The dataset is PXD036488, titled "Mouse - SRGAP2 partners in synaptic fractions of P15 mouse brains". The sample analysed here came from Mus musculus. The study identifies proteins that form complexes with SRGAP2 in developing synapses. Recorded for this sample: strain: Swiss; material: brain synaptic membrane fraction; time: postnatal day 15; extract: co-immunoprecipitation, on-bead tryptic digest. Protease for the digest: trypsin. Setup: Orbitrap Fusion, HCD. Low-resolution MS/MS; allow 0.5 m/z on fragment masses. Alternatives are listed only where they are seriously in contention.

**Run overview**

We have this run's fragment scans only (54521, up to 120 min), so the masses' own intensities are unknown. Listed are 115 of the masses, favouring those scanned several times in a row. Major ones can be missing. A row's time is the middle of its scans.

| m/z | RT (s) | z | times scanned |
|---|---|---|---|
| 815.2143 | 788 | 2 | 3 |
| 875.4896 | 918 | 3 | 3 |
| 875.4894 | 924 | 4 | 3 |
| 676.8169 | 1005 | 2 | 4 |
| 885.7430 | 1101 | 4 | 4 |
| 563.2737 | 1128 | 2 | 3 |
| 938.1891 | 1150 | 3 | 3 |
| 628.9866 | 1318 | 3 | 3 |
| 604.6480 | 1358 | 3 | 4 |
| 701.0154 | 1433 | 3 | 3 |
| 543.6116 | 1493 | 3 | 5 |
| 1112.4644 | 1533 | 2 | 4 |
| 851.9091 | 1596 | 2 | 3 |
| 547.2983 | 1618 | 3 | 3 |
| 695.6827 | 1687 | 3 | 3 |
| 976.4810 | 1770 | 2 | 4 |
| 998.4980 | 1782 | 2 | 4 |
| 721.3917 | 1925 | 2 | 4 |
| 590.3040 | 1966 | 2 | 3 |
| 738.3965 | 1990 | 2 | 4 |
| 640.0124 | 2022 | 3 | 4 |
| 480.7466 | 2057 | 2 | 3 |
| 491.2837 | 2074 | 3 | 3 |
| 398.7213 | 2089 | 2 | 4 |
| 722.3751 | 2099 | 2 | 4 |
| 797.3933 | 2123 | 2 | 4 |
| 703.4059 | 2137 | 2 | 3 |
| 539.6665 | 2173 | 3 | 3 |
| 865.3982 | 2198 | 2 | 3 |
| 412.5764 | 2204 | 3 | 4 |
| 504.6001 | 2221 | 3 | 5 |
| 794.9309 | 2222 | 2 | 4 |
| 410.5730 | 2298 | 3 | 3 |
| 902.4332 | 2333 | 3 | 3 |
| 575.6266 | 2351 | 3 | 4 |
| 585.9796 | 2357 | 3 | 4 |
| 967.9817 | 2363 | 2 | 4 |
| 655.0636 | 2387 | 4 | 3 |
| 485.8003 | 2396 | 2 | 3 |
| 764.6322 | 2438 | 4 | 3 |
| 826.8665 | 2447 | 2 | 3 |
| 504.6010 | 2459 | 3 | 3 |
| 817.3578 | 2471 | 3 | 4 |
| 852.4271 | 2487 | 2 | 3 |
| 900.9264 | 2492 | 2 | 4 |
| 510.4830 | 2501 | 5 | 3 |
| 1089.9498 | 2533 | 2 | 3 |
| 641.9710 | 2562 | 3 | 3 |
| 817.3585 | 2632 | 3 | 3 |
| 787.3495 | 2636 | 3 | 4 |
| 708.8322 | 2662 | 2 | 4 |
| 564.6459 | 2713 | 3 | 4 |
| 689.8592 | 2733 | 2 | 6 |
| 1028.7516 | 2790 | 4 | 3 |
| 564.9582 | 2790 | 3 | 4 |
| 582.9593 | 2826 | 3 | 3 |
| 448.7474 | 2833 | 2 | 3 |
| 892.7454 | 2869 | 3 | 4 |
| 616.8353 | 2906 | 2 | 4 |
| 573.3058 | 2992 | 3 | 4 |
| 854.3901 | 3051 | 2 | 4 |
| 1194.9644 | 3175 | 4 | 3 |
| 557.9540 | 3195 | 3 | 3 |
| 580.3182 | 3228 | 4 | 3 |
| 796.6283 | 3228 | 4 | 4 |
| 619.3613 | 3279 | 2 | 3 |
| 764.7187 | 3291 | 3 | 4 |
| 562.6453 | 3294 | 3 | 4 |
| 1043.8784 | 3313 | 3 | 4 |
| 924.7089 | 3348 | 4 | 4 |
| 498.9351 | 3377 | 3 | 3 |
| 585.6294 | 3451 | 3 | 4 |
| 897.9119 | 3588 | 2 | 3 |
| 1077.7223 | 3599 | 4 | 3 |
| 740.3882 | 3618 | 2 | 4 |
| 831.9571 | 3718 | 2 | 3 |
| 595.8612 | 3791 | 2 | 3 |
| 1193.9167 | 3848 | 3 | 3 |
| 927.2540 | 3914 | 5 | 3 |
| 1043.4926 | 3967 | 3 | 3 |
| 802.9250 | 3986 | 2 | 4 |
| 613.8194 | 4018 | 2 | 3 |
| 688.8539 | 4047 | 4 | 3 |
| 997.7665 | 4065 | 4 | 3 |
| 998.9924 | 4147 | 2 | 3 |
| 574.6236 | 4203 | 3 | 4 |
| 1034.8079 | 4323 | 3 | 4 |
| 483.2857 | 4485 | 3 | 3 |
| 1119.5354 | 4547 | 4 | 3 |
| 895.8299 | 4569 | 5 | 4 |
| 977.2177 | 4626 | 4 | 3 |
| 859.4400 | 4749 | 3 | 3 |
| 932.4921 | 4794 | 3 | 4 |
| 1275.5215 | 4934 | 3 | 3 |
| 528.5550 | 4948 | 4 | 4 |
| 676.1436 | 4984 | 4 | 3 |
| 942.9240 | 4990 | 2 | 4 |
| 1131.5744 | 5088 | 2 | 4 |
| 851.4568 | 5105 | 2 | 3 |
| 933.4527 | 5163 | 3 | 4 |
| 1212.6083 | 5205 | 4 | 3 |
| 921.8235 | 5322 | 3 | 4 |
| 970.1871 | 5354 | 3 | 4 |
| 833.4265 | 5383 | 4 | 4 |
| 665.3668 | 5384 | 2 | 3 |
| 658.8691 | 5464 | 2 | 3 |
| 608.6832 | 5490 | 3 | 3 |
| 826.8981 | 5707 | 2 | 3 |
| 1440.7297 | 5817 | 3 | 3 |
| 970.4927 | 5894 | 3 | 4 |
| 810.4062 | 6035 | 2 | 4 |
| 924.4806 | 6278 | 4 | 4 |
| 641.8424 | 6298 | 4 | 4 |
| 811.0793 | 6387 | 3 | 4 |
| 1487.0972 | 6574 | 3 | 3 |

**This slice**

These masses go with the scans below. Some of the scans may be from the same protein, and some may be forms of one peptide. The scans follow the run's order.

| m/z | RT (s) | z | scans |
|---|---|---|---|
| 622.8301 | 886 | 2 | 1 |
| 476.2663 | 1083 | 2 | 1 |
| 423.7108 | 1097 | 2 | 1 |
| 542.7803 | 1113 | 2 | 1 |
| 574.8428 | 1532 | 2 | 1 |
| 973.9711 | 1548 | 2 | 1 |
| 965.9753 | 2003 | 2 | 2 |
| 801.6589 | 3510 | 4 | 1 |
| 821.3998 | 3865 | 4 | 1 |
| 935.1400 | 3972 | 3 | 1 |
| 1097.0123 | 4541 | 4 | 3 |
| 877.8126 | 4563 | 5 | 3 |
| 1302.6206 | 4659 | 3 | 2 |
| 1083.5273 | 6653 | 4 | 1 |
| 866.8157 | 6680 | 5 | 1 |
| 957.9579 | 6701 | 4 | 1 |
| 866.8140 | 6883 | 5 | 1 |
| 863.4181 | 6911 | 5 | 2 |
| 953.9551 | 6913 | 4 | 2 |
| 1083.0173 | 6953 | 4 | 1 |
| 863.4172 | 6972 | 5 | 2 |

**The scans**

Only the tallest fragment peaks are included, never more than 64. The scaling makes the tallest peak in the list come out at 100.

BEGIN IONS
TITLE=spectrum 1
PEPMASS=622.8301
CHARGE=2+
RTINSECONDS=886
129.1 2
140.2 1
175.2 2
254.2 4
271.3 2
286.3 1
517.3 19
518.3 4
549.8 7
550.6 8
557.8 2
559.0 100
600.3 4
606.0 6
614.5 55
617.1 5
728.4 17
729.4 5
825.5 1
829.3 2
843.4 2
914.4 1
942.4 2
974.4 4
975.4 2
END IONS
Peaks accounted for:
728.4  y6
974.4  y8 +MD
517.3  b4
829.3  b7 +SPQ
942.4  b8 +I
549.8  b9^2+ +R
254.2  b2-17
518.3  b4 isotope
729.4  y6 isotope
975.4  y8 isotope
Potential peptides:
1. NRMDSPQIRK [secure, 99%]
From: SLIT-ROBO Rho GTPase-activating protein 2 (Srgap2, Q91Z67)

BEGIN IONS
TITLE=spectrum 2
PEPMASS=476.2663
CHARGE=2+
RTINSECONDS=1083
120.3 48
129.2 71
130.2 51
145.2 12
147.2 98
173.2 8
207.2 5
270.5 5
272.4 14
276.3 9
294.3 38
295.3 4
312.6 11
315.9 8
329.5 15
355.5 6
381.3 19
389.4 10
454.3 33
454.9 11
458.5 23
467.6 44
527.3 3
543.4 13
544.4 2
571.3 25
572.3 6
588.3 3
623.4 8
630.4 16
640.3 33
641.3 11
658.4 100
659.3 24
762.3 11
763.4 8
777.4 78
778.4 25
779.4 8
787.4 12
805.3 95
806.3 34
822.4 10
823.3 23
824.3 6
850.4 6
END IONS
Peaks accounted for:
147.2  y1 +K
294.3  y2 +F
381.3  y3 +S
623.4  y5 +EL
312.6  y5^2+
850.4  y7 +AR
173.2  b2 +TA
329.5  b3 +R
458.5  b4 +E
571.3  b5 +L
658.4  b6 +S
805.3  b7 +F
129.2  y1-18
276.3  y2-18
787.4  b7-18
145.2  a2
543.4  a5
467.6  parent-18^2+
120.3  imm. F
572.3  b5 isotope
659.3  b6 isotope
806.3  b7 isotope
Potential peptides:
1. TARELSFK [secure, 99%]
From: SLIT-ROBO Rho GTPase-activating protein 2 (Srgap2, Q91Z67)

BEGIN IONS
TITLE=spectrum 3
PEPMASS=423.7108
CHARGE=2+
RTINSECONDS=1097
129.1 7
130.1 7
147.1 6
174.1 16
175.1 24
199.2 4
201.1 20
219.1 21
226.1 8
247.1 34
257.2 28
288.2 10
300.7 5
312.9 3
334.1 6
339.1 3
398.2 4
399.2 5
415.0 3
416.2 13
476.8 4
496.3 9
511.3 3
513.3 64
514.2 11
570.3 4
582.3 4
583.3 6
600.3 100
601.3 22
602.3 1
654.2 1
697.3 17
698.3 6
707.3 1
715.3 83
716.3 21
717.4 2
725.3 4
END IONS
Peaks accounted for:
175.1  y1 +R
288.2  y2 +I
416.2  y3 +Q
513.3  y4 +P
257.2  y4^2+
600.3  y5 +S
300.7  y5^2+
715.3  y6 +D
247.1  b2 +MD
334.1  b3 +S
398.2  y3-18
399.2  y3-17
496.3  y4-17
582.3  y5-18
583.3  y5-17
697.3  y6-18
654.2  b6-18
219.1  a2
514.2  y4 isotope
601.3  y5 isotope
716.3  y6 isotope
Potential peptides:
1. MDSPQIR [secure, 99%]
From: SLIT-ROBO Rho GTPase-activating protein 2 (Srgap2, Q91Z67)

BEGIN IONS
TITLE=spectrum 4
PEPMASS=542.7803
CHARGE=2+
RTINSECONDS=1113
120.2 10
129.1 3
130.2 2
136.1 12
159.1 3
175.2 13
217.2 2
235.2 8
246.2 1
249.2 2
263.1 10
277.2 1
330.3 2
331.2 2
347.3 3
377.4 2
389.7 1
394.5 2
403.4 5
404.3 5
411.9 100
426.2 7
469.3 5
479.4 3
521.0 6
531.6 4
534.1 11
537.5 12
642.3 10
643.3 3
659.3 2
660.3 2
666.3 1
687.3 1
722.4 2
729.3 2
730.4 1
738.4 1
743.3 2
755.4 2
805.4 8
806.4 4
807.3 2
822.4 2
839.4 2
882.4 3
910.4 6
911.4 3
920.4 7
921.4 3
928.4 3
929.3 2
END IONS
Peaks accounted for:
175.2  y1 +R
347.3  y3 +TA
411.9  y7^2+
469.3  y8^2+ +D
263.1  b2 +FD
426.2  b3 +Y
910.4  b8
642.3  y6-17
805.4  y7-17
920.4  y8-17
235.2  a2
882.4  a8
534.1  parent-18^2+
136.1  imm. Y
643.3  y6-17 isotope
806.4  y7-17 isotope
911.4  b8 isotope
921.4  y8-17 isotope
Potential peptides:
1. FDYVGRTAR [secure, 99%]
From: SLIT-ROBO Rho GTPase-activating protein 2 (Srgap2, Q91Z67)

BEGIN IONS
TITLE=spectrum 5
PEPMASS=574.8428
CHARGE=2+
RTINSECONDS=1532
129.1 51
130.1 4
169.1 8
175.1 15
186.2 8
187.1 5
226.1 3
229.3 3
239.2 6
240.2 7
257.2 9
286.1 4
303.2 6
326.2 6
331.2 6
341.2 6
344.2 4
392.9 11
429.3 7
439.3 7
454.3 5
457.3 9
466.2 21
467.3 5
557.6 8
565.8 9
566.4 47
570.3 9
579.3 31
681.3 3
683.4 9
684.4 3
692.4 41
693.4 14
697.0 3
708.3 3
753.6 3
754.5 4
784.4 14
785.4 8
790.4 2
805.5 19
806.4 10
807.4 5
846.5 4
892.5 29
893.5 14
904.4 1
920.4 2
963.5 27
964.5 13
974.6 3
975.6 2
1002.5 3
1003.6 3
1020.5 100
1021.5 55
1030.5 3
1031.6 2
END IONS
Peaks accounted for:
175.1  y1 +R
303.2  y2 +Q
466.2  y3 +Y
579.3  y4 +L
692.4  y5 +L
805.5  y6 +L
892.5  y7 +S
963.5  y8 +A
1020.5  y9 +G
186.2  b2 +KG
257.2  b3 +A
344.2  b4 +S
457.3  b5 +L
570.3  b6 +L
683.4  b7 +L
846.5  b8 +Y
974.6  b9 +Q
286.1  y2-17
1002.5  y9-18
1003.6  y9-17
169.1  b2-17
239.2  b3-18
240.2  b3-17
326.2  b4-18
439.3  b5-18
429.3  a5
565.8  parent-18^2+
467.3  y3 isotope
684.4  b7 isotope
693.4  y5 isotope
806.4  y6 isotope
893.5  y7 isotope
964.5  y8 isotope
975.6  b9 isotope
1021.5  y9 isotope
Potential peptides:
1. KGASLLLYQR [secure, 99%]
From: SLIT-ROBO Rho GTPase-activating protein 2 (Srgap2, Q91Z67)

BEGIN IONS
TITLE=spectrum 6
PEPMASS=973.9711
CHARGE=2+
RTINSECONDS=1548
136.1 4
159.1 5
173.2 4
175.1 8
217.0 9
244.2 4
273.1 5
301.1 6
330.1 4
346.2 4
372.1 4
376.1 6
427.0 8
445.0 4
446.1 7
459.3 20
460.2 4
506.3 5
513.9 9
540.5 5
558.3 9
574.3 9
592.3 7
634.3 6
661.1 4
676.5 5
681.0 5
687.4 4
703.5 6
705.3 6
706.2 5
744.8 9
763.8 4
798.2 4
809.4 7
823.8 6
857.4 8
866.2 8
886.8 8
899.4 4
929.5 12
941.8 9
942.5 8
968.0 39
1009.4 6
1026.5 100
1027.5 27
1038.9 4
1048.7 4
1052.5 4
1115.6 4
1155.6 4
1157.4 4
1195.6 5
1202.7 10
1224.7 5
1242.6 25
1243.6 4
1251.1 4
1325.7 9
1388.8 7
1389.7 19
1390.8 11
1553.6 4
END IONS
Peaks accounted for:
175.1  y1 +R
446.1  y4 +VTA
574.3  y5 +K
703.5  y6 +E
929.5  y8 +PE
1026.5  y9 +P
513.9  y9^2+
1155.6  y10 +E
1242.6  y11 +S
1389.7  y12 +M[+15.9949]
744.8  y13^2+ +V
809.4  y14^2+ +E
866.2  y15^2+ +I
217.0  b2 +SE
459.3  b4 +IE
558.3  b5 +V
705.3  b6 +M[+15.9949]
1115.6  b10
1009.4  y9-17
1224.7  y11-18
687.4  b6-18
460.2  b4 isotope
1027.5  y9 isotope
1243.6  y11 isotope
1390.8  y12 isotope
Potential peptides:
1. SEIEVM[+15.9949]SEPPEEKVTAR [secure, 99%]
From: SLIT-ROBO Rho GTPase-activating protein 2 (Srgap2, Q91Z67)

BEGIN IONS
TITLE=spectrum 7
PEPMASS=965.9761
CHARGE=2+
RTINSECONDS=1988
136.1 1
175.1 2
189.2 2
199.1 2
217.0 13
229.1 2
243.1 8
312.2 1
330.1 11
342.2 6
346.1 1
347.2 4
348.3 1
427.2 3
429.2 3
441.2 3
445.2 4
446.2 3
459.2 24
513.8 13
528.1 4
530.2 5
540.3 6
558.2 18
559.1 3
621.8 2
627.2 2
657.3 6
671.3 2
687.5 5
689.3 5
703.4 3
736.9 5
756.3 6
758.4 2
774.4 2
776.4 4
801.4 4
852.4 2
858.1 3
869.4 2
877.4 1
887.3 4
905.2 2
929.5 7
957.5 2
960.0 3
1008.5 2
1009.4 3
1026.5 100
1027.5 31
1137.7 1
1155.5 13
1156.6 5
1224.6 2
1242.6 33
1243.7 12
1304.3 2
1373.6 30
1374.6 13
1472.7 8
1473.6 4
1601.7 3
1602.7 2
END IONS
Relative to scan 6, this peptide measures about 15.99 Da lighter. Recurring here: scan 6's y1, y4, y6, y8, y9, y9^2+, y10 and y11. Moved by the same mass, divided by the ion's charge: scan 6's b6 to 689.3, y12 to 1373.6, y13^2+ to 736.9, y14^2+ to 801.4, y15^2+ to 858.1.
Peaks accounted for:
175.1  y1 +R
347.2  y3 +TA
446.2  y4 +V
703.4  y6 +EK
929.5  y8 +PE
1026.5  y9 +P
513.8  y9^2+
1155.5  y10 +E
1242.6  y11 +S
1373.6  y12 +M
687.5  y12^2+
1472.7  y13 +V
736.9  y13^2+
1601.7  y14 +E
801.4  y14^2+
858.1  y15^2+ +I
217.0  b2 +SE
330.1  b3 +I
459.2  b4 +E
558.2  b5 +V
689.3  b6 +M
776.4  b7 +S
905.2  b8 +E
229.1  y2-17
429.2  y4-17
1008.5  y9-18
1009.4  y9-17
1224.6  y11-18
199.1  b2-18
312.2  b3-18
441.2  b4-18
540.3  b5-18
671.3  b6-18
758.4  b7-18
887.3  b8-18
189.2  a2
530.2  a5
559.1  b5 isotope
1027.5  y9 isotope
1156.6  y10 isotope
1243.7  y11 isotope
1374.6  y12 isotope
1473.6  y13 isotope
1602.7  y14 isotope
Potential peptides:
1. SEIEVMSEPPEEKVTAR [secure, 99%]
From: SLIT-ROBO Rho GTPase-activating protein 2 (Srgap2, Q91Z67)

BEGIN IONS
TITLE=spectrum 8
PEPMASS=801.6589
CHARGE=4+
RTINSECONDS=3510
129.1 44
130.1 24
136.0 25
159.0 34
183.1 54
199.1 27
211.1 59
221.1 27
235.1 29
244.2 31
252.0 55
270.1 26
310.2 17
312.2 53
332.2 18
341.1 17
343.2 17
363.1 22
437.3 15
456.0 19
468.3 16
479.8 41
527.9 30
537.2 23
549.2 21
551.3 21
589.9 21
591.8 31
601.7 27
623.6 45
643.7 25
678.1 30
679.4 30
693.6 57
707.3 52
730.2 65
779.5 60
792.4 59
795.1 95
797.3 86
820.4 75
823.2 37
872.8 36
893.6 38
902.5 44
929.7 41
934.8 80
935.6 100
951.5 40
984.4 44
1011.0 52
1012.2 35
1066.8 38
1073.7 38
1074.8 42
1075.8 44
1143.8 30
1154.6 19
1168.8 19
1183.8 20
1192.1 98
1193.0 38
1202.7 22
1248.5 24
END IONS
Peaks accounted for:
244.2  y2 +PK
479.8  y9^2+
1073.7  y10 +D
1202.7  y11 +E
601.7  y11^2+
823.2  y15^2+
872.8  y16^2+ +V
929.7  y17^2+ +I
1011.0  y18^2+ +Y
1074.8  y19^2+ +Q
1143.8  y20^2+ +H
1192.1  y21^2+ +P
1248.5  y22^2+ +I
252.0  b2 +HN
537.2  b5 +GID
707.3  b7 +GL
820.4  b8 +I
527.9  b10^2+ +PH
591.8  b11^2+ +Q
730.2  b13^2+ +YI
779.5  b14^2+ +V
129.1  y1-18
235.1  b2-17
679.4  a7
1154.6  a11
136.0  imm. Y
Potential peptides:
1. HNGIDGLIPHQYIVVQDTEDGVVERSSPK selected as M+1 [secure, 99%]
From: SLIT-ROBO Rho GTPase-activating protein 2 (Srgap2, Q91Z67)

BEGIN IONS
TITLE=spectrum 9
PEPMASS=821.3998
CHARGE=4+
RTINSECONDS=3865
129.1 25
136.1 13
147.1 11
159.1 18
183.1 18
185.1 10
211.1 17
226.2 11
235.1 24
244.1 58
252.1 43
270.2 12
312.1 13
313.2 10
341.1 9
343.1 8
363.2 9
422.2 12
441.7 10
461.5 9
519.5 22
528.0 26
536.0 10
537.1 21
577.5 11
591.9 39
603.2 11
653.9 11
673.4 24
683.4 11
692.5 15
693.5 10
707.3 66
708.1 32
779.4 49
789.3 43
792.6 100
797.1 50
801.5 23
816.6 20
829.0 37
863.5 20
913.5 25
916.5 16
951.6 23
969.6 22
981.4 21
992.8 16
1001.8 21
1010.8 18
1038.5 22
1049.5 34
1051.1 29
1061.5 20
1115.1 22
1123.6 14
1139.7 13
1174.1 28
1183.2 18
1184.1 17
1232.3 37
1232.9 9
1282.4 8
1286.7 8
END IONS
Peaks accounted for:
147.1  y1 +K
244.1  y2 +P
441.7  y7^2+
981.4  y8 +V
1038.5  y9 +G
1282.4  y11 +ED
692.5  y12^2+ +T
863.5  y15^2+ +VQD
969.6  y17^2+ +IV
1051.1  y18^2+ +Y
1115.1  y19^2+ +Q
1232.3  y21^2+ +PH
1049.5  y28^3+
252.1  b2 +HN
422.2  b4 +GI
537.1  b5 +D
707.3  b7 +GL
528.0  b10^2+ +IPH
591.9  b11^2+ +Q
673.4  b12^2+ +Y
779.4  b14^2+ +IV
829.0  b15^2+ +V
129.1  y1-18
226.2  y2-18
235.1  b2-17
789.3  y20^3+ or y21-98^3+
1183.2  y21-98^2+ or y20^2+
797.1  parent-98^4+
136.1  imm. Y
708.1  b7 isotope
Potential peptides:
1. HNGIDGLIPHQYIVVQDTEDGVVERSS[+79.9663]PK [probable, 85%]
2. HNGIDGLIPHQYIVVQDTEDGVVERS[+79.9663]SPK [outside chance, 10%]
From: SLIT-ROBO Rho GTPase-activating protein 2 (Srgap2, Q91Z67)

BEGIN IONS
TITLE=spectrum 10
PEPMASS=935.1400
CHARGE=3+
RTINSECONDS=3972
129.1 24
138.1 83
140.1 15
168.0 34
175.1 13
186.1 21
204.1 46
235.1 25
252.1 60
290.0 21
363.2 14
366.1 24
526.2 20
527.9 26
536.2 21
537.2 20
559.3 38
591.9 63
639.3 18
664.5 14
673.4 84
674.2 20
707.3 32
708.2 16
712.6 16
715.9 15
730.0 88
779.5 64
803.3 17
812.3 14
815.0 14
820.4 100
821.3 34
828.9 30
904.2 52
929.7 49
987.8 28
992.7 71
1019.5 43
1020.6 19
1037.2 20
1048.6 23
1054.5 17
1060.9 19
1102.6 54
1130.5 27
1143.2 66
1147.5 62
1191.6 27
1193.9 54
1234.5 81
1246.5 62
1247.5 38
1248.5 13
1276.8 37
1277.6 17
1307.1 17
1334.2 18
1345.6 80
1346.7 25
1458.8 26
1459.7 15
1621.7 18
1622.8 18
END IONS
Against scan 9, the neutral mass is about 479.17 Da lighter. Shared peaks include that scan's b2, b7, b10^2+, b11^2+, b14^2+ and b15^2+. Moved by the same mass, divided by the ion's charge: that scan's y9 to 559.3 (y5 here), y11 to 803.3 (y7 here), y21^2+ to 992.7 (y17^2+ here).
Peaks accounted for:
175.1  y1 +R
559.3  y5
674.2  y6 +D
803.3  y7 +E
904.2  y8 +T
1019.5  y9 +D
1147.5  y10 +Q
1246.5  y11 +V
1621.7  y14 +YIV
992.7  y17^2+ +PHQ
1191.6  y21^2+
1276.8  y23^2+ +GI
252.1  b2 +HN
707.3  b7
820.4  b8 +I
1054.5  b10 +PH
527.9  b10^2+
591.9  b11^2+ +Q
779.5  b14^2+ +YIV
828.9  b15^2+ +V
1130.5  y10-17
664.5  b12-18^2+ or y12-18^2+
673.4  y12^2+ or b12^2+
730.0  y13^2+ or b13^2+
1345.6  y12 or b12
1458.8  y13 or b13
708.2  b7 isotope
821.3  b8 isotope
1020.6  y9 isotope
1247.5  y11 isotope
1622.8  y14 isotope
Potential peptides:
1. HNGIDGLIPHQYIVVQDTEDGVVER [secure, 99%]
From: SLIT-ROBO Rho GTPase-activating protein 2 (Srgap2, Q91Z67)

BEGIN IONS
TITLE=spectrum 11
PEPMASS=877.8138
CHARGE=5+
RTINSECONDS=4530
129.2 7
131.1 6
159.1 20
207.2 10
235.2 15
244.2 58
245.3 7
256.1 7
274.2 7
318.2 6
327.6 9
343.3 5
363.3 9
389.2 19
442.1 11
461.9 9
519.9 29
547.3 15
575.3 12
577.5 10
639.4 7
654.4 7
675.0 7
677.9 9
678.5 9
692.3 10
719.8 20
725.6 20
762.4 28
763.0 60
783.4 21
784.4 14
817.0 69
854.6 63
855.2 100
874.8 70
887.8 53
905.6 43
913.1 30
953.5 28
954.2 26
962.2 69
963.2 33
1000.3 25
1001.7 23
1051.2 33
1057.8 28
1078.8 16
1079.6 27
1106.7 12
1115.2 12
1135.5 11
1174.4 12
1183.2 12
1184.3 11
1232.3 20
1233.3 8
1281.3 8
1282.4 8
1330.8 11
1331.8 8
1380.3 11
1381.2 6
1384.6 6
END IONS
Against scan 9, this peptide measures about 1102.46 Da heavier. Recurring here: that scan's y2, y12^2+, y18^2+, y19^2+ and y21^2+. Shifted by that mass, divided by the ion's charge: that scan's b14^2+ to 1330.8 (b23^2+ here), b15^2+ to 1380.3 (b24^2+ here).
Peaks accounted for:
244.2  y2 +PK
654.4  y5 +RSS[+79.9663]
327.6  y5^2+
783.4  y6 +E
519.9  y9^2+ +GVV
577.5  y10^2+ +D
692.3  y12^2+ +TE
913.1  y16^2+
1051.2  y18^2+ +YI
1115.2  y19^2+ +Q
1232.3  y21^2+ +PH
274.2  b3 +ASD
389.2  b4 +D
575.3  b5 +W
677.9  b11^2+
763.0  b13^2+ +GI
905.6  b16^2+ +DGL
962.2  b17^2+ +I
719.8  b19^3+ +PH
817.0  b21^3+ +QY
1281.3  b22^2+ +I
854.6  b22^3+
1330.8  b23^2+ +V
887.8  b23^3+
1380.3  b24^2+ +V
129.2  y1-18
343.3  y6-98^2+
1135.5  y10-18
1183.2  y21-98^2+
256.1  b3-18
131.1  a2
547.3  a5
1001.7  b26^3+ or b18-18^2+
Potential peptides:
1. ASDDWWEGRHNGIDGLIPHQYIVVQDTEDGVVERSS[+79.9663]PK [favoured, 80%]
2. ASDDWWEGRHNGIDGLIPHQYIVVQDTEDGVVERS[+79.9663]SPK [outside chance, 15%]
From: SLIT-ROBO Rho GTPase-activating protein 2 (Srgap2, Q91Z67)

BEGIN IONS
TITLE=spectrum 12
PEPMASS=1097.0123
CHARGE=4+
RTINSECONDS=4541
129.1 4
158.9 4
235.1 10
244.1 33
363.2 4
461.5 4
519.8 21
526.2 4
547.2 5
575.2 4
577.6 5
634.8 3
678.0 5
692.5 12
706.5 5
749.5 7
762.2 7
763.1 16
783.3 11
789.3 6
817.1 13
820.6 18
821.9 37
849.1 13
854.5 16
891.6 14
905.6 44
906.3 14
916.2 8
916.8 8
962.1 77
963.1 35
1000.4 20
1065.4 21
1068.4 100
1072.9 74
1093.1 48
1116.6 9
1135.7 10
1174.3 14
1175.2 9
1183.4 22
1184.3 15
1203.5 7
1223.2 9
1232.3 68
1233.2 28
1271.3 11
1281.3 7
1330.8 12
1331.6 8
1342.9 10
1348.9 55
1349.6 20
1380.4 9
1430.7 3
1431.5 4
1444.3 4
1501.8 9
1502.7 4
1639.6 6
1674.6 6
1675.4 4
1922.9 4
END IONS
Compared with scan 9, this peptide measures about 1102.45 Da heavier. The peaks in common include that scan's y2, y12^2+ and y21^2+. Shifted by that mass, divided by the ion's charge: scan 9's b5 to 1639.6 (b14 here), b14^2+ to 1330.8 (b23^2+ here), b15^2+ to 1380.4 (b24^2+ here).
Peaks accounted for:
244.1  y2 +PK
783.3  y6
519.8  y9^2+ +GVV
692.5  y12^2+ +TED
1232.3  y21^2+
821.9  y21^3+
916.2  y24^3+ +GLI
1431.5  y25^2+ +D
1271.3  y33^3+
575.2  b5
678.0  b11^2+
706.5  b12^2+ +G
763.1  b13^2+ +I
1639.6  b14 +D
820.6  b14^2+
849.1  b15^2+ +G
905.6  b16^2+ +L
1922.9  b17 +I
962.1  b17^2+
817.1  b21^3+
1281.3  b22^2+ +I
1330.8  b23^2+ +V
1380.4  b24^2+ +V
1444.3  b25^2+ +Q
1501.8  b26^2+ +D
1674.6  b29^2+ +TED
1116.6  b29^3+
129.1  y1-18
1223.2  y21-18^2+
1348.9  b36-98^3+
547.2  a5
854.5  b22^3+ or y15-18^2+
1135.7  b30^3+ or y10-18
1183.4  y21-98^2+ or y20^2+
1072.9  parent-98^4+
Potential peptides:
1. ASDDWWEGRHNGIDGLIPHQYIVVQDTEDGVVERSS[+79.9663]PK [favoured, 80%]
2. ASDDWWEGRHNGIDGLIPHQYIVVQDTEDGVVERS[+79.9663]SPK [outside chance, 20%]
From: SLIT-ROBO Rho GTPase-activating protein 2 (Srgap2, Q91Z67)

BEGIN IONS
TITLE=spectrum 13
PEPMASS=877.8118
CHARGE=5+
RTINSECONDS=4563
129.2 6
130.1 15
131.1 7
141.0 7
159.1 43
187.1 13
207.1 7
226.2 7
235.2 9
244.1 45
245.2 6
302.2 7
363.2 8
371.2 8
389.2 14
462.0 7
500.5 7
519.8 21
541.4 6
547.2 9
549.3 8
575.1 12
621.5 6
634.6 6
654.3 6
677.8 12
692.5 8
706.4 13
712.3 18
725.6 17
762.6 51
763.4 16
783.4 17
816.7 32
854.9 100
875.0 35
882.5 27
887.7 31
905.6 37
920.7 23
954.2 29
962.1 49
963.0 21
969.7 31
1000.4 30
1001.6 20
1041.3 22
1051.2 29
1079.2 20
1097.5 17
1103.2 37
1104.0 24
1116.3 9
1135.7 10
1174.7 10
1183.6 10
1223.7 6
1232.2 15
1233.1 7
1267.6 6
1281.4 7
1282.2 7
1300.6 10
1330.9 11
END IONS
Compared with scan 9, the neutral mass is about 1102.45 Da heavier. Recurring here: scan 9's y2, y12^2+, y17^2+, y18^2+ and y21^2+. Shifted by that mass, divided by the ion's charge: scan 9's b10^2+ to 1079.2 (b19^2+ here), b14^2+ to 1330.9 (b23^2+ here).
Peaks accounted for:
244.1  y2 +PK
654.3  y5 +RSS[+79.9663]
783.4  y6 +E
882.5  y7 +V
519.8  y9^2+ +GV
692.5  y12^2+ +TED
969.7  y17^2+
1051.2  y18^2+ +Y
1183.6  y20^2+ +HQ
1232.2  y21^2+ +P
389.2  b4
575.1  b5 +W
1103.2  b9
677.8  b11^2+ +HN
706.4  b12^2+ +G
905.6  b16^2+
962.1  b17^2+ +I
1079.2  b19^2+ +PH
762.6  b20^3+ +Q
816.7  b21^3+ +Y
1281.4  b22^2+ +I
1330.9  b23^2+ +V
887.7  b23^3+
1135.7  b30^3+
129.2  y1-18
130.1  y1-17
226.2  y2-18
1174.7  y20-18^2+
141.0  b2-18
371.2  b4-18
547.2  a5
920.7  b24^3+ or y17-98^2+
1001.6  b26^3+ or b18-18^2+
Potential peptides:
1. ASDDWWEGRHNGIDGLIPHQYIVVQDTEDGVVERSS[+79.9663]PK [favoured, 75%]
2. ASDDWWEGRHNGIDGLIPHQYIVVQDTEDGVVERS[+79.9663]SPK [outside chance, 20%]
From: SLIT-ROBO Rho GTPase-activating protein 2 (Srgap2, Q91Z67)

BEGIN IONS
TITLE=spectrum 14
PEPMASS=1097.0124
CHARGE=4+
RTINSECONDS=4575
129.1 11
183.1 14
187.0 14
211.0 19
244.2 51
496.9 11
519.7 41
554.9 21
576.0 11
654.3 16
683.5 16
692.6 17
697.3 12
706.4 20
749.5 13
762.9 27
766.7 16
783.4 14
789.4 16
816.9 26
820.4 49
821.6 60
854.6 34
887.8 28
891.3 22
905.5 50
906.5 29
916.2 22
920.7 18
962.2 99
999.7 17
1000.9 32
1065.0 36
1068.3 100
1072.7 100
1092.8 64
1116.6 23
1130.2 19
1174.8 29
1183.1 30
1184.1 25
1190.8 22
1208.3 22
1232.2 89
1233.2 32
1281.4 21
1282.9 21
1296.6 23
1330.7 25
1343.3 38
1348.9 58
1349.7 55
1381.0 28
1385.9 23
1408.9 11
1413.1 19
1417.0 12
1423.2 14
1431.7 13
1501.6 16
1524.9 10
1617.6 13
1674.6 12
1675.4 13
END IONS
Against scan 9, this peptide measures about 1102.45 Da heavier. The peaks in common include that scan's y2, y12^2+ and y21^2+. Moved by the same mass, divided by the ion's charge: scan 9's b14^2+ to 1330.7 (b23^2+ here).
Peaks accounted for:
244.2  y2 +PK
654.3  y5 +RSS[+79.9663]
783.4  y6 +E
519.7  y9^2+ +GVV
692.6  y12^2+ +TED
1232.2  y21^2+
916.2  y24^3+ +GLI
706.4  b12^2+
762.9  b13^2+ +I
820.4  b14^2+ +D
905.5  b16^2+ +GL
962.2  b17^2+ +I
816.9  b21^3+
1281.4  b22^2+ +I
854.6  b22^3+
1330.7  b23^2+ +V
887.8  b23^3+
1501.6  b26^2+ +VQD
1674.6  b29^2+ +TED
1116.6  b29^3+
129.1  y1-18
1348.9  b36-98^3+
789.4  y21-98^3+ or y20^3+
920.7  b24^3+ or y17-98^2+
1183.1  y21-98^2+ or y20^2+
1296.6  b34^3+ or y23-98^2+
1072.7  parent-98^4+
1092.8  parent-18^4+
Potential peptides:
1. ASDDWWEGRHNGIDGLIPHQYIVVQDTEDGVVERSS[+79.9663]PK [favoured, 75%]
2. ASDDWWEGRHNGIDGLIPHQYIVVQDTEDGVVERS[+79.9663]SPK [outside chance, 15%]
From: SLIT-ROBO Rho GTPase-activating protein 2 (Srgap2, Q91Z67)

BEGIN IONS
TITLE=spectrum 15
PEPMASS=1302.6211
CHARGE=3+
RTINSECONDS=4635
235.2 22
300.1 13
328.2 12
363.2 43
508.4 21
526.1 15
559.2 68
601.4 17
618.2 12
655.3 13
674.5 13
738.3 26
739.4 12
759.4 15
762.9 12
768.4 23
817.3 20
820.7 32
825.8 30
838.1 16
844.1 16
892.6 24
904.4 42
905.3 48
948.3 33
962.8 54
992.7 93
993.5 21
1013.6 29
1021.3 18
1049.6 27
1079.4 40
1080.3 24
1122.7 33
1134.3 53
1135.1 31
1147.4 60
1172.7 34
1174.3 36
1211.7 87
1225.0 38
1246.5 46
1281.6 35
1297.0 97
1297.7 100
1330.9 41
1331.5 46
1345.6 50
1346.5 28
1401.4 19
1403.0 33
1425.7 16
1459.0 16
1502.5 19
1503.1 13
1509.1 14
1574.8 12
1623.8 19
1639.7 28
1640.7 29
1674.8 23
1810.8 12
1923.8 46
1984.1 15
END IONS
Against scan 10, this peptide measures about 1102.44 Da heavier. Shared peaks include that scan's y5, y8, y10, y11 and y17^2+. Moved by the same mass, divided by the ion's charge: scan 10's b10^2+ to 1079.4 (b19^2+ here), b14^2+ to 1330.9 (b23^2+ here).
Peaks accounted for:
559.2  y5
904.4  y8 +TED
1147.4  y10 +QD
1246.5  y11 +V
1345.6  y12 +V
992.7  y17^2+
1134.3  y20^2+ +GLI
1509.1  y27^2+
1211.7  y31^3+
762.9  b13^2+
1639.7  b14 +D
820.7  b14^2+
905.3  b16^2+ +GL
1079.4  b19^2+ +IPH
1225.0  b21^2+ +QY
1281.6  b22^2+ +I
1330.9  b23^2+ +V
1674.8  b29^2+
1346.5  y12 isotope
1640.7  b14 isotope
Potential peptides:
1. ASDDWWEGRHNGIDGLIPHQYIVVQDTEDGVVER [probable, 90%]
From: SLIT-ROBO Rho GTPase-activating protein 2 (Srgap2, Q91Z67)

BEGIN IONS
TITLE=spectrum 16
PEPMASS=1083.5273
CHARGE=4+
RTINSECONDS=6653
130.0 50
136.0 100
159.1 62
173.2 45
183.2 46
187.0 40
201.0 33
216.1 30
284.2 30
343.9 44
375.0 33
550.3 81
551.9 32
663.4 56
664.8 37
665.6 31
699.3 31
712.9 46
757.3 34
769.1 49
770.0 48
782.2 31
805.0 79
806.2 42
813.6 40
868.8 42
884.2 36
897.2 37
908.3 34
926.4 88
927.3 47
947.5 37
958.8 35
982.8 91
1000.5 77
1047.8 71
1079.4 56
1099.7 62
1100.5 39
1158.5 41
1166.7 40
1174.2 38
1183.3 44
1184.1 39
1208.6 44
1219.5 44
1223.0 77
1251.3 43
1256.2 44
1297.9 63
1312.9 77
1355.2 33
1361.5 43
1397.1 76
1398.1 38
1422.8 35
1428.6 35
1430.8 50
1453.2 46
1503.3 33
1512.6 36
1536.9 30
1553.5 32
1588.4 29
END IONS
Peaks accounted for:
1047.8  y9
1183.3  y21^2+
1361.5  y24^2+ +QDI
1397.1  y25^2+ +A
1453.2  y26^2+ +I
1099.7  b9
Potential peptides:
1. SFNNHRPMDPEVIAQDIEATM[+15.9949]NSALNELQELERQSSAK selected as M+2 [favoured, 75%]
2. SFNNHRPMDPEVIAQDIEATM[+15.9949]NSALNELQELERQ[+0.9840]SSAK selected as M+1 [outside chance, 5%]
From: SLIT-ROBO Rho GTPase-activating protein 2 (Srgap2, Q91Z67), if the peptide is right

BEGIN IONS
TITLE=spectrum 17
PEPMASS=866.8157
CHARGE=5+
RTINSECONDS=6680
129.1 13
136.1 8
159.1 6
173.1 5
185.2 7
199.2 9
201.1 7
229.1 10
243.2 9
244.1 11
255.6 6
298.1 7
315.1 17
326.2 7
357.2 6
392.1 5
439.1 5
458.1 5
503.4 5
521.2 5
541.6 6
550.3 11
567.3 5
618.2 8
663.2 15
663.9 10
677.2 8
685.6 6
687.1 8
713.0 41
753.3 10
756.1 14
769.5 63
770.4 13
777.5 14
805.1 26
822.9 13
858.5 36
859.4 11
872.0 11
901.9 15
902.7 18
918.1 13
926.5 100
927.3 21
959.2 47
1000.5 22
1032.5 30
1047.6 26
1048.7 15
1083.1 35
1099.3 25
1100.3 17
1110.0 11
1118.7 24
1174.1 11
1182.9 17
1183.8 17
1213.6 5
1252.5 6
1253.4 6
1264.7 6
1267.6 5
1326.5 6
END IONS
Peaks accounted for:
392.1  y4
822.9  y14^2+
858.5  y15^2+ +A
959.2  y17^2+ +NS
1032.5  y18^2+ +M[+15.9949]
1118.7  y20^2+ +AT
1182.9  y21^2+ +E
756.1  b6
1099.3  b9 +PMD
550.3  b9^2+
663.2  b11^2+ +PE
713.0  b12^2+ +V
769.5  b13^2+ +I
926.5  b16^2+ +AQD
872.0  b23^3+
1174.1  y21-18^2+
901.9  y16^2+ or y24-18^3+
1047.6  b18^2+ or y9
1083.1  y19^2+ or b19^2+
1100.3  b9 isotope
Potential peptides:
1. SFNNHRPMDPEVIAQDIEATM[+15.9949]NSALNELQELERQSSAK selected as M+1 [probable, 85%]
From: SLIT-ROBO Rho GTPase-activating protein 2 (Srgap2, Q91Z67)

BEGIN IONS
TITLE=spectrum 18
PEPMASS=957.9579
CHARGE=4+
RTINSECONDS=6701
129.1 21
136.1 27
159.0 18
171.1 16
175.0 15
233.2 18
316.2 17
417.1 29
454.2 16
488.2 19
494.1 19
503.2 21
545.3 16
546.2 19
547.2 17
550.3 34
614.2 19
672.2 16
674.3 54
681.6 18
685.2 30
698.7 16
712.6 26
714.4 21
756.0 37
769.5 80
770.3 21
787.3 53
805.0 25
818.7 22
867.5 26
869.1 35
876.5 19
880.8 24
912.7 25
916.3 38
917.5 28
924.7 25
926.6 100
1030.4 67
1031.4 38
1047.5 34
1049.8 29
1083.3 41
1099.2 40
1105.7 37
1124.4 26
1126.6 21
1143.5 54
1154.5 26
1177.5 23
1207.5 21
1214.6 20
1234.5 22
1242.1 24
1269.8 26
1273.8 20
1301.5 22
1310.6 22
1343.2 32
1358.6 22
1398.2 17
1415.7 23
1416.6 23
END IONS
Peaks accounted for:
175.0  y1 +R
417.1  y3 +LE
546.2  y4 +E
674.3  y5 +Q
787.3  y6 +L
916.3  y7 +E
1030.4  y8 +N
1143.5  y9 +L
1214.6  y10 +A
1301.5  y11 +S
1415.7  y12 +N
1099.2  b9
550.3  b9^2+
769.5  b13^2+
869.1  b15^2+ +AQ
926.6  b16^2+ +D
1047.5  b18^2+ +IE
698.7  b18^3+
1083.3  b19^2+ +A
756.0  b20^3+ +T
1207.5  b21^2+ +M[+15.9949]
1343.2  b24^2+ +NSA
1124.4  b20-18^2+
805.0  b14^2+ or b21^3+
917.5  y7 isotope
1031.4  y8 isotope
1416.6  y12 isotope
Potential peptides:
1. SFNNHRPMDPEVIAQDIEATM[+15.9949]NSALNELQELER selected as M+1 [secure, 99%]
From: SLIT-ROBO Rho GTPase-activating protein 2 (Srgap2, Q91Z67)

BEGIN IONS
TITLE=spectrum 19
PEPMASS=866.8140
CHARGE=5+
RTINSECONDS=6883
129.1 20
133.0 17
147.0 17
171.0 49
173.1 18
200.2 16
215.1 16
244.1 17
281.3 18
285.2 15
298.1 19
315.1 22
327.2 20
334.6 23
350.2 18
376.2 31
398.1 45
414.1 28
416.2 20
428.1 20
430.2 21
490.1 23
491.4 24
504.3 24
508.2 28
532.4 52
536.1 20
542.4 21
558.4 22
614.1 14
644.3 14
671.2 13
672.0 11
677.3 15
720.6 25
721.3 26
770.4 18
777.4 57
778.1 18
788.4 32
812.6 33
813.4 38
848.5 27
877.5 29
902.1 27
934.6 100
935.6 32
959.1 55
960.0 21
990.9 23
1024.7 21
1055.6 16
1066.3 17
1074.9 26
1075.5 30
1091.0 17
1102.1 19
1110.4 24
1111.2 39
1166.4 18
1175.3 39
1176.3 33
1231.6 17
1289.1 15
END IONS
Peaks accounted for:
147.0  y1 +K
677.3  y6
1075.5  y19^2+
1175.3  y21^2+ +EA
558.4  b9^2+
777.4  b13^2+
934.6  b16^2+ +AQD
990.9  b17^2+ +I
1055.6  b18^2+ +E
1091.0  b19^2+ +A
129.1  y1-18
200.2  y2-18
504.3  y5-17
1111.2  y20^2+ or y30^3+
Potential peptides:
1. SFNNHRPM[+15.9949]DPEVIAQDIEATMNSALNELQELERQ[+0.9840]SSAK [outside chance, 35%]
2. SFNNHRPM[+15.9949]DPEVIAQDIEATMN[+0.9840]SALNELQELERQSSAK [outside chance, 20%]
3. SFNNHRPM[+15.9949]DPEVIAQDIEATMNSALNELQELERQSSAK selected as M+1 [outside chance, 15%]
4. SFNNHRPM[+15.9949]DPEVIAQDIEATMNSALN[+0.9840]ELQELERQSSAK [outside chance, 10%]
From: SLIT-ROBO Rho GTPase-activating protein 2 (Srgap2, Q91Z67), if the peptide is right

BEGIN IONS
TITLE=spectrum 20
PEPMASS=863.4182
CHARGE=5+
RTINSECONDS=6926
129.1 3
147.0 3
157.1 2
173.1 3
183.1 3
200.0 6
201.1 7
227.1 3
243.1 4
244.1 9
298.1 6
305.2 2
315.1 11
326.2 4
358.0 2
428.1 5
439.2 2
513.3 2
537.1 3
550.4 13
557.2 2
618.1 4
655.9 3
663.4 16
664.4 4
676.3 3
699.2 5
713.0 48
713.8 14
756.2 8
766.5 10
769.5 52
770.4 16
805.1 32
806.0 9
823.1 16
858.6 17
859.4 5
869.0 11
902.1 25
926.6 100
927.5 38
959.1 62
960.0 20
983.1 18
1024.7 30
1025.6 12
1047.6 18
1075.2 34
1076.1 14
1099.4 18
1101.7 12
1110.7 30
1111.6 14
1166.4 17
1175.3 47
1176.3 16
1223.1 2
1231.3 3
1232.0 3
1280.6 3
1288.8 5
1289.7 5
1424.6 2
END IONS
Peaks accounted for:
147.0  y1 +K
305.2  y3 +SA
676.3  y6 +RQS
805.1  y7 +E
766.5  y13^2+
823.1  y14^2+ +L
858.6  y15^2+ +A
902.1  y16^2+ +S
959.1  y17^2+ +N
1024.7  y18^2+ +M
1075.2  y19^2+ +T
1231.3  y22^2+ +IEA
756.2  b6
1099.4  b9 +PMD
550.4  b9^2+
663.4  b11^2+ +PE
1424.6  b12 +V
713.0  b12^2+
769.5  b13^2+ +I
869.0  b15^2+ +AQ
983.1  b17^2+ +DI
129.1  y1-18
200.0  y2-18
1047.6  b18^2+ or y9
1101.7  y20-18^2+ or y20-17^2+
1110.7  y20^2+ or y30^3+
1166.4  y21-17^2+ or y21-18^2+
1175.3  y10 or y21^2+
806.0  y7 isotope
Potential peptides:
1. SFNNHRPMDPEVIAQDIEATMNSALNELQELERQSSAK [secure, 99%]
From: SLIT-ROBO Rho GTPase-activating protein 2 (Srgap2, Q91Z67)

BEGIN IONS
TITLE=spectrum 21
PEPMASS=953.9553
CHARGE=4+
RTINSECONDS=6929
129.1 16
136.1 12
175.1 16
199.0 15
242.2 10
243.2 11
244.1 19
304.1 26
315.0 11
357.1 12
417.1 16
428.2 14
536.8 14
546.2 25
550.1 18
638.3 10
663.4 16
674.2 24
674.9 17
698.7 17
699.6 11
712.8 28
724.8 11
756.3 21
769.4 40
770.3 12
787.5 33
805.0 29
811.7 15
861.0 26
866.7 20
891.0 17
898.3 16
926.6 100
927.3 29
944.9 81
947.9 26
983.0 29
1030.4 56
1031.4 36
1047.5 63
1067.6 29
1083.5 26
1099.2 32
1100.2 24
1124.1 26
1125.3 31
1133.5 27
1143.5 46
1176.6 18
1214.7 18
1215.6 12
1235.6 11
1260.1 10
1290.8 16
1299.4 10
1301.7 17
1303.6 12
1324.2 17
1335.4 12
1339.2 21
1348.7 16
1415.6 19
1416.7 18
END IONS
Peaks accounted for:
175.1  y1 +R
304.1  y2 +E
417.1  y3 +L
546.2  y4 +E
674.2  y5 +Q
787.5  y6 +L
1030.4  y8 +NE
1143.5  y9 +L
1214.7  y10 +A
1301.7  y11 +S
1415.6  y12 +N
756.3  b6
1099.2  b9 +PMD
550.1  b9^2+
663.4  b11^2+ +PE
712.8  b12^2+ +V
769.4  b13^2+ +I
805.0  b14^2+ +A
926.6  b16^2+ +QD
983.0  b17^2+ +I
1047.5  b18^2+ +E
1133.5  b20^2+ +AT
1335.4  b24^2+
1031.4  y8 isotope
1100.2  b9 isotope
1215.6  y10 isotope
1416.7  y12 isotope
Potential peptides:
1. SFNNHRPMDPEVIAQDIEATMNSALNELQELER selected as M+1 [probable, 90%]
2. SFNNHRPMDPEVIAQDIEATMN[+0.9840]SALNELQELER [outside chance, 5%]
From: SLIT-ROBO Rho GTPase-activating protein 2 (Srgap2, Q91Z67)

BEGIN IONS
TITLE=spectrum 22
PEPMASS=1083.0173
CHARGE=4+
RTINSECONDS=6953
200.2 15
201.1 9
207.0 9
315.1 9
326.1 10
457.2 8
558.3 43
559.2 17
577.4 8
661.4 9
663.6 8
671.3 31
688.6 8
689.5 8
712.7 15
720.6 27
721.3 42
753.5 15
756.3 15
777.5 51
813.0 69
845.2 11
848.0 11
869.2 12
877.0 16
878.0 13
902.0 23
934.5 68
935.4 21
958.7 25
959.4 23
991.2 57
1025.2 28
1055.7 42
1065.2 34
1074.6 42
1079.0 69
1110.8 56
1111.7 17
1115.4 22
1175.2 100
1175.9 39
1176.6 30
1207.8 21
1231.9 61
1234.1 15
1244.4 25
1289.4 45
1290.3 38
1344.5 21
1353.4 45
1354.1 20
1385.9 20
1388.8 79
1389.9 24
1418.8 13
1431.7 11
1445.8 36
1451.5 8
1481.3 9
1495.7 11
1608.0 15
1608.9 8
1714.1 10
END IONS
Compared with scan 20, this peptide measures about 15.99 Da heavier. Shared peaks include that scan's b6 and y16^2+. Moved by the same mass, divided by the ion's charge: scan 20's b9 to 1115.4, b9^2+ to 558.3, b11^2+ to 671.3, b13^2+ to 777.5, b15^2+ to 877.0.
Peaks accounted for:
902.0  y16^2+
1175.2  y21^2+
1231.9  y22^2+ +I
1289.4  y23^2+ +D
1353.4  y24^2+ +Q
1388.8  y25^2+ +A
1608.0  y29^2+
756.3  b6
1115.4  b9 +PM[+15.9949]D
558.3  b9^2+
671.3  b11^2+ +PE
777.5  b13^2+ +VI
813.0  b14^2+ +A
877.0  b15^2+ +Q
934.5  b16^2+ +D
991.2  b17^2+ +I
1055.7  b18^2+ +E
200.2  y2-18
207.0  a2
1110.8  y20^2+ or y30^3+
Potential peptides:
1. SFNNHRPM[+15.9949]DPEVIAQDIEATMNSALNELQELERQSSAK [probable, 90%]
From: SLIT-ROBO Rho GTPase-activating protein 2 (Srgap2, Q91Z67)

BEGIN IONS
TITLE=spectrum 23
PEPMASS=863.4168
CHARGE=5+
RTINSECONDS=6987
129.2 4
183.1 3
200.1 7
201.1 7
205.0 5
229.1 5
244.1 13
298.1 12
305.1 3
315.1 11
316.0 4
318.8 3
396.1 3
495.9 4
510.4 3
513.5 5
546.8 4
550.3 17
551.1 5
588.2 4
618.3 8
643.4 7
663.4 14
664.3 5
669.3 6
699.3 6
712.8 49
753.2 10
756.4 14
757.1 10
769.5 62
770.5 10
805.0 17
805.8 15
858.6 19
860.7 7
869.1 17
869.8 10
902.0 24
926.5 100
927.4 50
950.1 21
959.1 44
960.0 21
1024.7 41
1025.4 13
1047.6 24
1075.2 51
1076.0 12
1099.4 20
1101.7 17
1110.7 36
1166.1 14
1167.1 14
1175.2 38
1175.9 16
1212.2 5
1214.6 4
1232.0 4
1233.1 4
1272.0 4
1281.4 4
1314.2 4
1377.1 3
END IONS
Same precursor as scan 20. Shared peaks include scan 20's b13^2+, b15^2+, y3, y15^2+, y16^2+, y17^2+, y18^2+ and y19^2+.
Peaks accounted for:
305.1  y3 +SAK
1047.6  y9
588.2  y10^2+ +Q
858.6  y15^2+
902.0  y16^2+ +S
959.1  y17^2+ +N
1024.7  y18^2+ +M
1075.2  y19^2+ +T
1110.7  y20^2+ +A
1175.2  y21^2+ +E
1232.0  y22^2+ +I
756.4  b6
1099.4  b9 +PMD
550.3  b9^2+
663.4  b11^2+ +PE
712.8  b12^2+ +V
769.5  b13^2+ +I
805.0  b14^2+ +A
869.1  b15^2+ +Q
129.2  y1-18
200.1  y2-18
1101.7  y20-18^2+
1166.1  y21-18^2+
926.5  b16^2+ or y25^3+
Potential peptides:
1. SFNNHRPMDPEVIAQDIEATMNSALNELQELERQSSAK [secure, 99%]
From: SLIT-ROBO Rho GTPase-activating protein 2 (Srgap2, Q91Z67)

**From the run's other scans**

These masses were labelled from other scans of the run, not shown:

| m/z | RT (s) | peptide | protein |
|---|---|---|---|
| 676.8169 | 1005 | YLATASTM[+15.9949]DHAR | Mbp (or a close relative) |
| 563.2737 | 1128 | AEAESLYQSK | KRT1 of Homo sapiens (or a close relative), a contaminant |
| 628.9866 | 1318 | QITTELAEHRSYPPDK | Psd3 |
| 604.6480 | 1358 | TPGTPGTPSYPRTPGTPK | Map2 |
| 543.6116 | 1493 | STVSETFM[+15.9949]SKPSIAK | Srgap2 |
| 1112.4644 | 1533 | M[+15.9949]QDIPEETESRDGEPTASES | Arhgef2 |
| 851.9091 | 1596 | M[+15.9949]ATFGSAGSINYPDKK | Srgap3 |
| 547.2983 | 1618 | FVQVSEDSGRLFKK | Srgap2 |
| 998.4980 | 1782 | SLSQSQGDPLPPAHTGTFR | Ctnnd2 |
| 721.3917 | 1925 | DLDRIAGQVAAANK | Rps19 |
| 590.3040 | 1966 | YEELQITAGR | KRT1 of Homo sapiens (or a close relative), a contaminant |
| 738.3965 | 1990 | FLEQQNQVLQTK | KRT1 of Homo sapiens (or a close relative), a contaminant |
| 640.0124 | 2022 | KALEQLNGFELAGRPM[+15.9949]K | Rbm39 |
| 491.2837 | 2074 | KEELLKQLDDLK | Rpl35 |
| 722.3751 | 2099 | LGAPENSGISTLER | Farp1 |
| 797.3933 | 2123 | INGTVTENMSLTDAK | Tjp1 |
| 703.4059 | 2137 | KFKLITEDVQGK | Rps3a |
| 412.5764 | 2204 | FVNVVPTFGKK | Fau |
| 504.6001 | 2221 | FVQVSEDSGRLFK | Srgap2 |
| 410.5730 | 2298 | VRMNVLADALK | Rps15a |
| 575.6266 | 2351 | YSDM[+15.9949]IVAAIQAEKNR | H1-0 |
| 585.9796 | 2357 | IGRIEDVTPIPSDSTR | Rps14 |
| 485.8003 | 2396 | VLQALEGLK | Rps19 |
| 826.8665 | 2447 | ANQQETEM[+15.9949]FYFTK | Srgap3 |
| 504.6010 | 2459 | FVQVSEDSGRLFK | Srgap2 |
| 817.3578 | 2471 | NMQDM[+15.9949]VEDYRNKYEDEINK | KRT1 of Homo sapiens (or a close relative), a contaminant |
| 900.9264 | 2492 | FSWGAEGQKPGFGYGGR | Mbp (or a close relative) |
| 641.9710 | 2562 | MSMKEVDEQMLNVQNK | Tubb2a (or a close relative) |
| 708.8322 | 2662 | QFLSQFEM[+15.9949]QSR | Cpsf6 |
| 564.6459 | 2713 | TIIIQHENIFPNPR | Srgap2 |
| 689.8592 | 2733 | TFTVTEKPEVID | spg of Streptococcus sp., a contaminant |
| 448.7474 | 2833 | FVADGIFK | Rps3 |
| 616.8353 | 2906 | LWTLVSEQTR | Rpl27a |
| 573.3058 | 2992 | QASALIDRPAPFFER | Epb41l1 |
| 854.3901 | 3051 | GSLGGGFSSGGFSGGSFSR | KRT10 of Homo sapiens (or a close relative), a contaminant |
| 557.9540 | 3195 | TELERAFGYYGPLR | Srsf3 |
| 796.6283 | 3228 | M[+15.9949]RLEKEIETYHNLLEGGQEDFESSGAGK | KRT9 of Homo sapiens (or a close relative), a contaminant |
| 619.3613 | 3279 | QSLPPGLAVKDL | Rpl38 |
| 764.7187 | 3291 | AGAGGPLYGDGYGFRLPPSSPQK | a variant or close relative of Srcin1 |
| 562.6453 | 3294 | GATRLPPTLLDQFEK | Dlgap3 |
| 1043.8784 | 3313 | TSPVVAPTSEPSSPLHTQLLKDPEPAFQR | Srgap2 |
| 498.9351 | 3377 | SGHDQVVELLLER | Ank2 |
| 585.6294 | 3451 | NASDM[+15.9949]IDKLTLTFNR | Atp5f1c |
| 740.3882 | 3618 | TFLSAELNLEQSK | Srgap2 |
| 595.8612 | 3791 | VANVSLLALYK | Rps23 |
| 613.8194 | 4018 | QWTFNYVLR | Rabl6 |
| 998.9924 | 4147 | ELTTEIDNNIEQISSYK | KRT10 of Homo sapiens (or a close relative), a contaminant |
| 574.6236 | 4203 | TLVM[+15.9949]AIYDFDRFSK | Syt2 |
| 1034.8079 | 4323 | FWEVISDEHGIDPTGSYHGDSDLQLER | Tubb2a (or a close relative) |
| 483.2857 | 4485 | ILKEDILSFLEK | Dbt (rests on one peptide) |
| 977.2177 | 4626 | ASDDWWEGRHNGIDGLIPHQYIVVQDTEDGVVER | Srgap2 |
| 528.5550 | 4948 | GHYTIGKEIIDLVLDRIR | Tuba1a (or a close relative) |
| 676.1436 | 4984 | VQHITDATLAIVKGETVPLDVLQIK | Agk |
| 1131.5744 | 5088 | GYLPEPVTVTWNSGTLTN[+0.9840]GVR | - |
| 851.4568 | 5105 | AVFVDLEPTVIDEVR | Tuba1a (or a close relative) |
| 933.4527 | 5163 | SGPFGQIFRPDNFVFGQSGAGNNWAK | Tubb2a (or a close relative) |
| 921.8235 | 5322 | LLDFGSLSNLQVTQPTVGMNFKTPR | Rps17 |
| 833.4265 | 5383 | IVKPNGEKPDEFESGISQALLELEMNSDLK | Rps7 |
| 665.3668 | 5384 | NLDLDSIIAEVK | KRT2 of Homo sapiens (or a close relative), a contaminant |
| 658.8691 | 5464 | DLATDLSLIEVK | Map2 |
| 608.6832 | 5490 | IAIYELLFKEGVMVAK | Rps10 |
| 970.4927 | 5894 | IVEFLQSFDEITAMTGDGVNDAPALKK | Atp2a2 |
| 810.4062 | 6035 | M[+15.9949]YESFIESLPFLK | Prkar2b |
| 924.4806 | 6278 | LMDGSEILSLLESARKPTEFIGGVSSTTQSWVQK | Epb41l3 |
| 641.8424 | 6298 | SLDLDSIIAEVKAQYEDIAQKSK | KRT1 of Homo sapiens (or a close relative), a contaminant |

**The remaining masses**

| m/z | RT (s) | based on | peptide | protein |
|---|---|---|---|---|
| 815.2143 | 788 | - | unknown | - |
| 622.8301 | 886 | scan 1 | NRMDSPQIRK | Srgap2 |
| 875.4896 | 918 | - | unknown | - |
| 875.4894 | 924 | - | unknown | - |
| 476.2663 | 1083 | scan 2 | TARELSFK | Srgap2 |
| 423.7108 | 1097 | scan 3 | MDSPQIR | Srgap2 |
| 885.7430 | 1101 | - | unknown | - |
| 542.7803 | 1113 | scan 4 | FDYVGRTAR | Srgap2 |
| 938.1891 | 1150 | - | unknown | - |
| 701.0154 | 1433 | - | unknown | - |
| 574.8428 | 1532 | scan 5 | KGASLLLYQR | Srgap2 |
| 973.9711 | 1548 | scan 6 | SEIEVM[+15.9949]SEPPEEKVTAR | Srgap2 |
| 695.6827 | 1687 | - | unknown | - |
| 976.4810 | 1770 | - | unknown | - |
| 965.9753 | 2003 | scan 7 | SEIEVMSEPPEEKVTAR | Srgap2 |
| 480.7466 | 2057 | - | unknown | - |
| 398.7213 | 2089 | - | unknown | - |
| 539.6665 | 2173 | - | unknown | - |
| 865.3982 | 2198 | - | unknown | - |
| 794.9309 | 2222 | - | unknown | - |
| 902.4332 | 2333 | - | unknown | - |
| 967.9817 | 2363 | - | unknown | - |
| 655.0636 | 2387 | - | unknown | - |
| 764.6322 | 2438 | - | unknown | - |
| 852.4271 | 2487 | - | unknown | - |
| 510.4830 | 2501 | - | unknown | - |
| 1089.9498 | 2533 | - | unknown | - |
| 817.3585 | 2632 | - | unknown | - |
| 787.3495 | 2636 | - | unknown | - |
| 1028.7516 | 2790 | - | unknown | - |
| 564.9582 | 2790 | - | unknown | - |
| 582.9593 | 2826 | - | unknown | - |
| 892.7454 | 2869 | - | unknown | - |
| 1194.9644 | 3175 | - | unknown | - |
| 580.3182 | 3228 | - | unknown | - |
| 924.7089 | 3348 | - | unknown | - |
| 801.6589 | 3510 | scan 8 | HNGIDGLIPHQYIVVQDTEDGVVERSSPK selected as M+1 | Srgap2 |
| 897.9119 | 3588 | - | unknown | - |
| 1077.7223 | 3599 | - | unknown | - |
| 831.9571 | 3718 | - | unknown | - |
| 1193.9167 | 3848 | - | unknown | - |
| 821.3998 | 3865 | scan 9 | HNGIDGLIPHQYIVVQDTEDGVVERSS[+79.9663]PK (site uncertain) | Srgap2 |
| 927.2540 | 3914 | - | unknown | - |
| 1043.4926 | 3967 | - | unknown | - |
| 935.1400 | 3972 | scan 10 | HNGIDGLIPHQYIVVQDTEDGVVER | Srgap2 |
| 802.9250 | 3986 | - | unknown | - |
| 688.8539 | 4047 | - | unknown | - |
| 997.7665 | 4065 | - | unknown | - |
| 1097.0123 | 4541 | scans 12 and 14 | ASDDWWEGRHNGIDGLIPHQYIVVQDTEDGVVERSS[+79.9663]PK (site uncertain) | Srgap2 |
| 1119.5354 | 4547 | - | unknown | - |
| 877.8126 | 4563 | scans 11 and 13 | ASDDWWEGRHNGIDGLIPHQYIVVQDTEDGVVERSS[+79.9663]PK (site uncertain) | Srgap2 |
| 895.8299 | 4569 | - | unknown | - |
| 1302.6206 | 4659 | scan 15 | ASDDWWEGRHNGIDGLIPHQYIVVQDTEDGVVER | Srgap2 |
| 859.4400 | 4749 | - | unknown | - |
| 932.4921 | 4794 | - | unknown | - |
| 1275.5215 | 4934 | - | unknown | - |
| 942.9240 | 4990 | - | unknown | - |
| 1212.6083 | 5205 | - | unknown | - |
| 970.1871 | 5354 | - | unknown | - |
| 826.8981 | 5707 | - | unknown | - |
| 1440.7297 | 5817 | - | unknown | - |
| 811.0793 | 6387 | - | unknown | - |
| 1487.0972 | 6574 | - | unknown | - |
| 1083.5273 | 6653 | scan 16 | SFNNHRPMDPEVIAQDIEATM[+15.9949]NSALNELQELERQSSAK selected as M+2 (uncertain) | Srgap2, if the peptide is right |
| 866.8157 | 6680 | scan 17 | SFNNHRPMDPEVIAQDIEATM[+15.9949]NSALNELQELERQSSAK selected as M+1 | Srgap2 |
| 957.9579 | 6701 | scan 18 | SFNNHRPMDPEVIAQDIEATM[+15.9949]NSALNELQELER selected as M+1 | Srgap2 |
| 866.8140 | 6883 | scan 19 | SFNNHRPM[+15.9949]DPEVIAQDIEATMNSALNELQELERQ[+0.9840]SSAK (only a guess) | Srgap2, if the peptide is right |
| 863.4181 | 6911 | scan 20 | SFNNHRPMDPEVIAQDIEATMNSALNELQELERQSSAK | Srgap2 |
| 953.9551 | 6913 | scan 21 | SFNNHRPMDPEVIAQDIEATMNSALNELQELER selected as M+1 | Srgap2 |
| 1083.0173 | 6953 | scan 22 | SFNNHRPM[+15.9949]DPEVIAQDIEATMNSALNELQELERQSSAK | Srgap2 |
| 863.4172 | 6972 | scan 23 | SFNNHRPMDPEVIAQDIEATMNSALNELQELERQSSAK | Srgap2 |

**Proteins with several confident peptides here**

- Scans 1, 2, 3, 4, 5, 6, 7, 8, 9, 10, 11, 12, 13, 14, 15, 17, 18, 20, 21, 22 and 23: 12 peptides of SLIT-ROBO Rho GTPase-activating protein 2 (Srgap2, Q91Z67). These scans cover residues 737-815, 912-921 and 930-967 of its 1071 residues. Scans 16 and 19 may belong here too.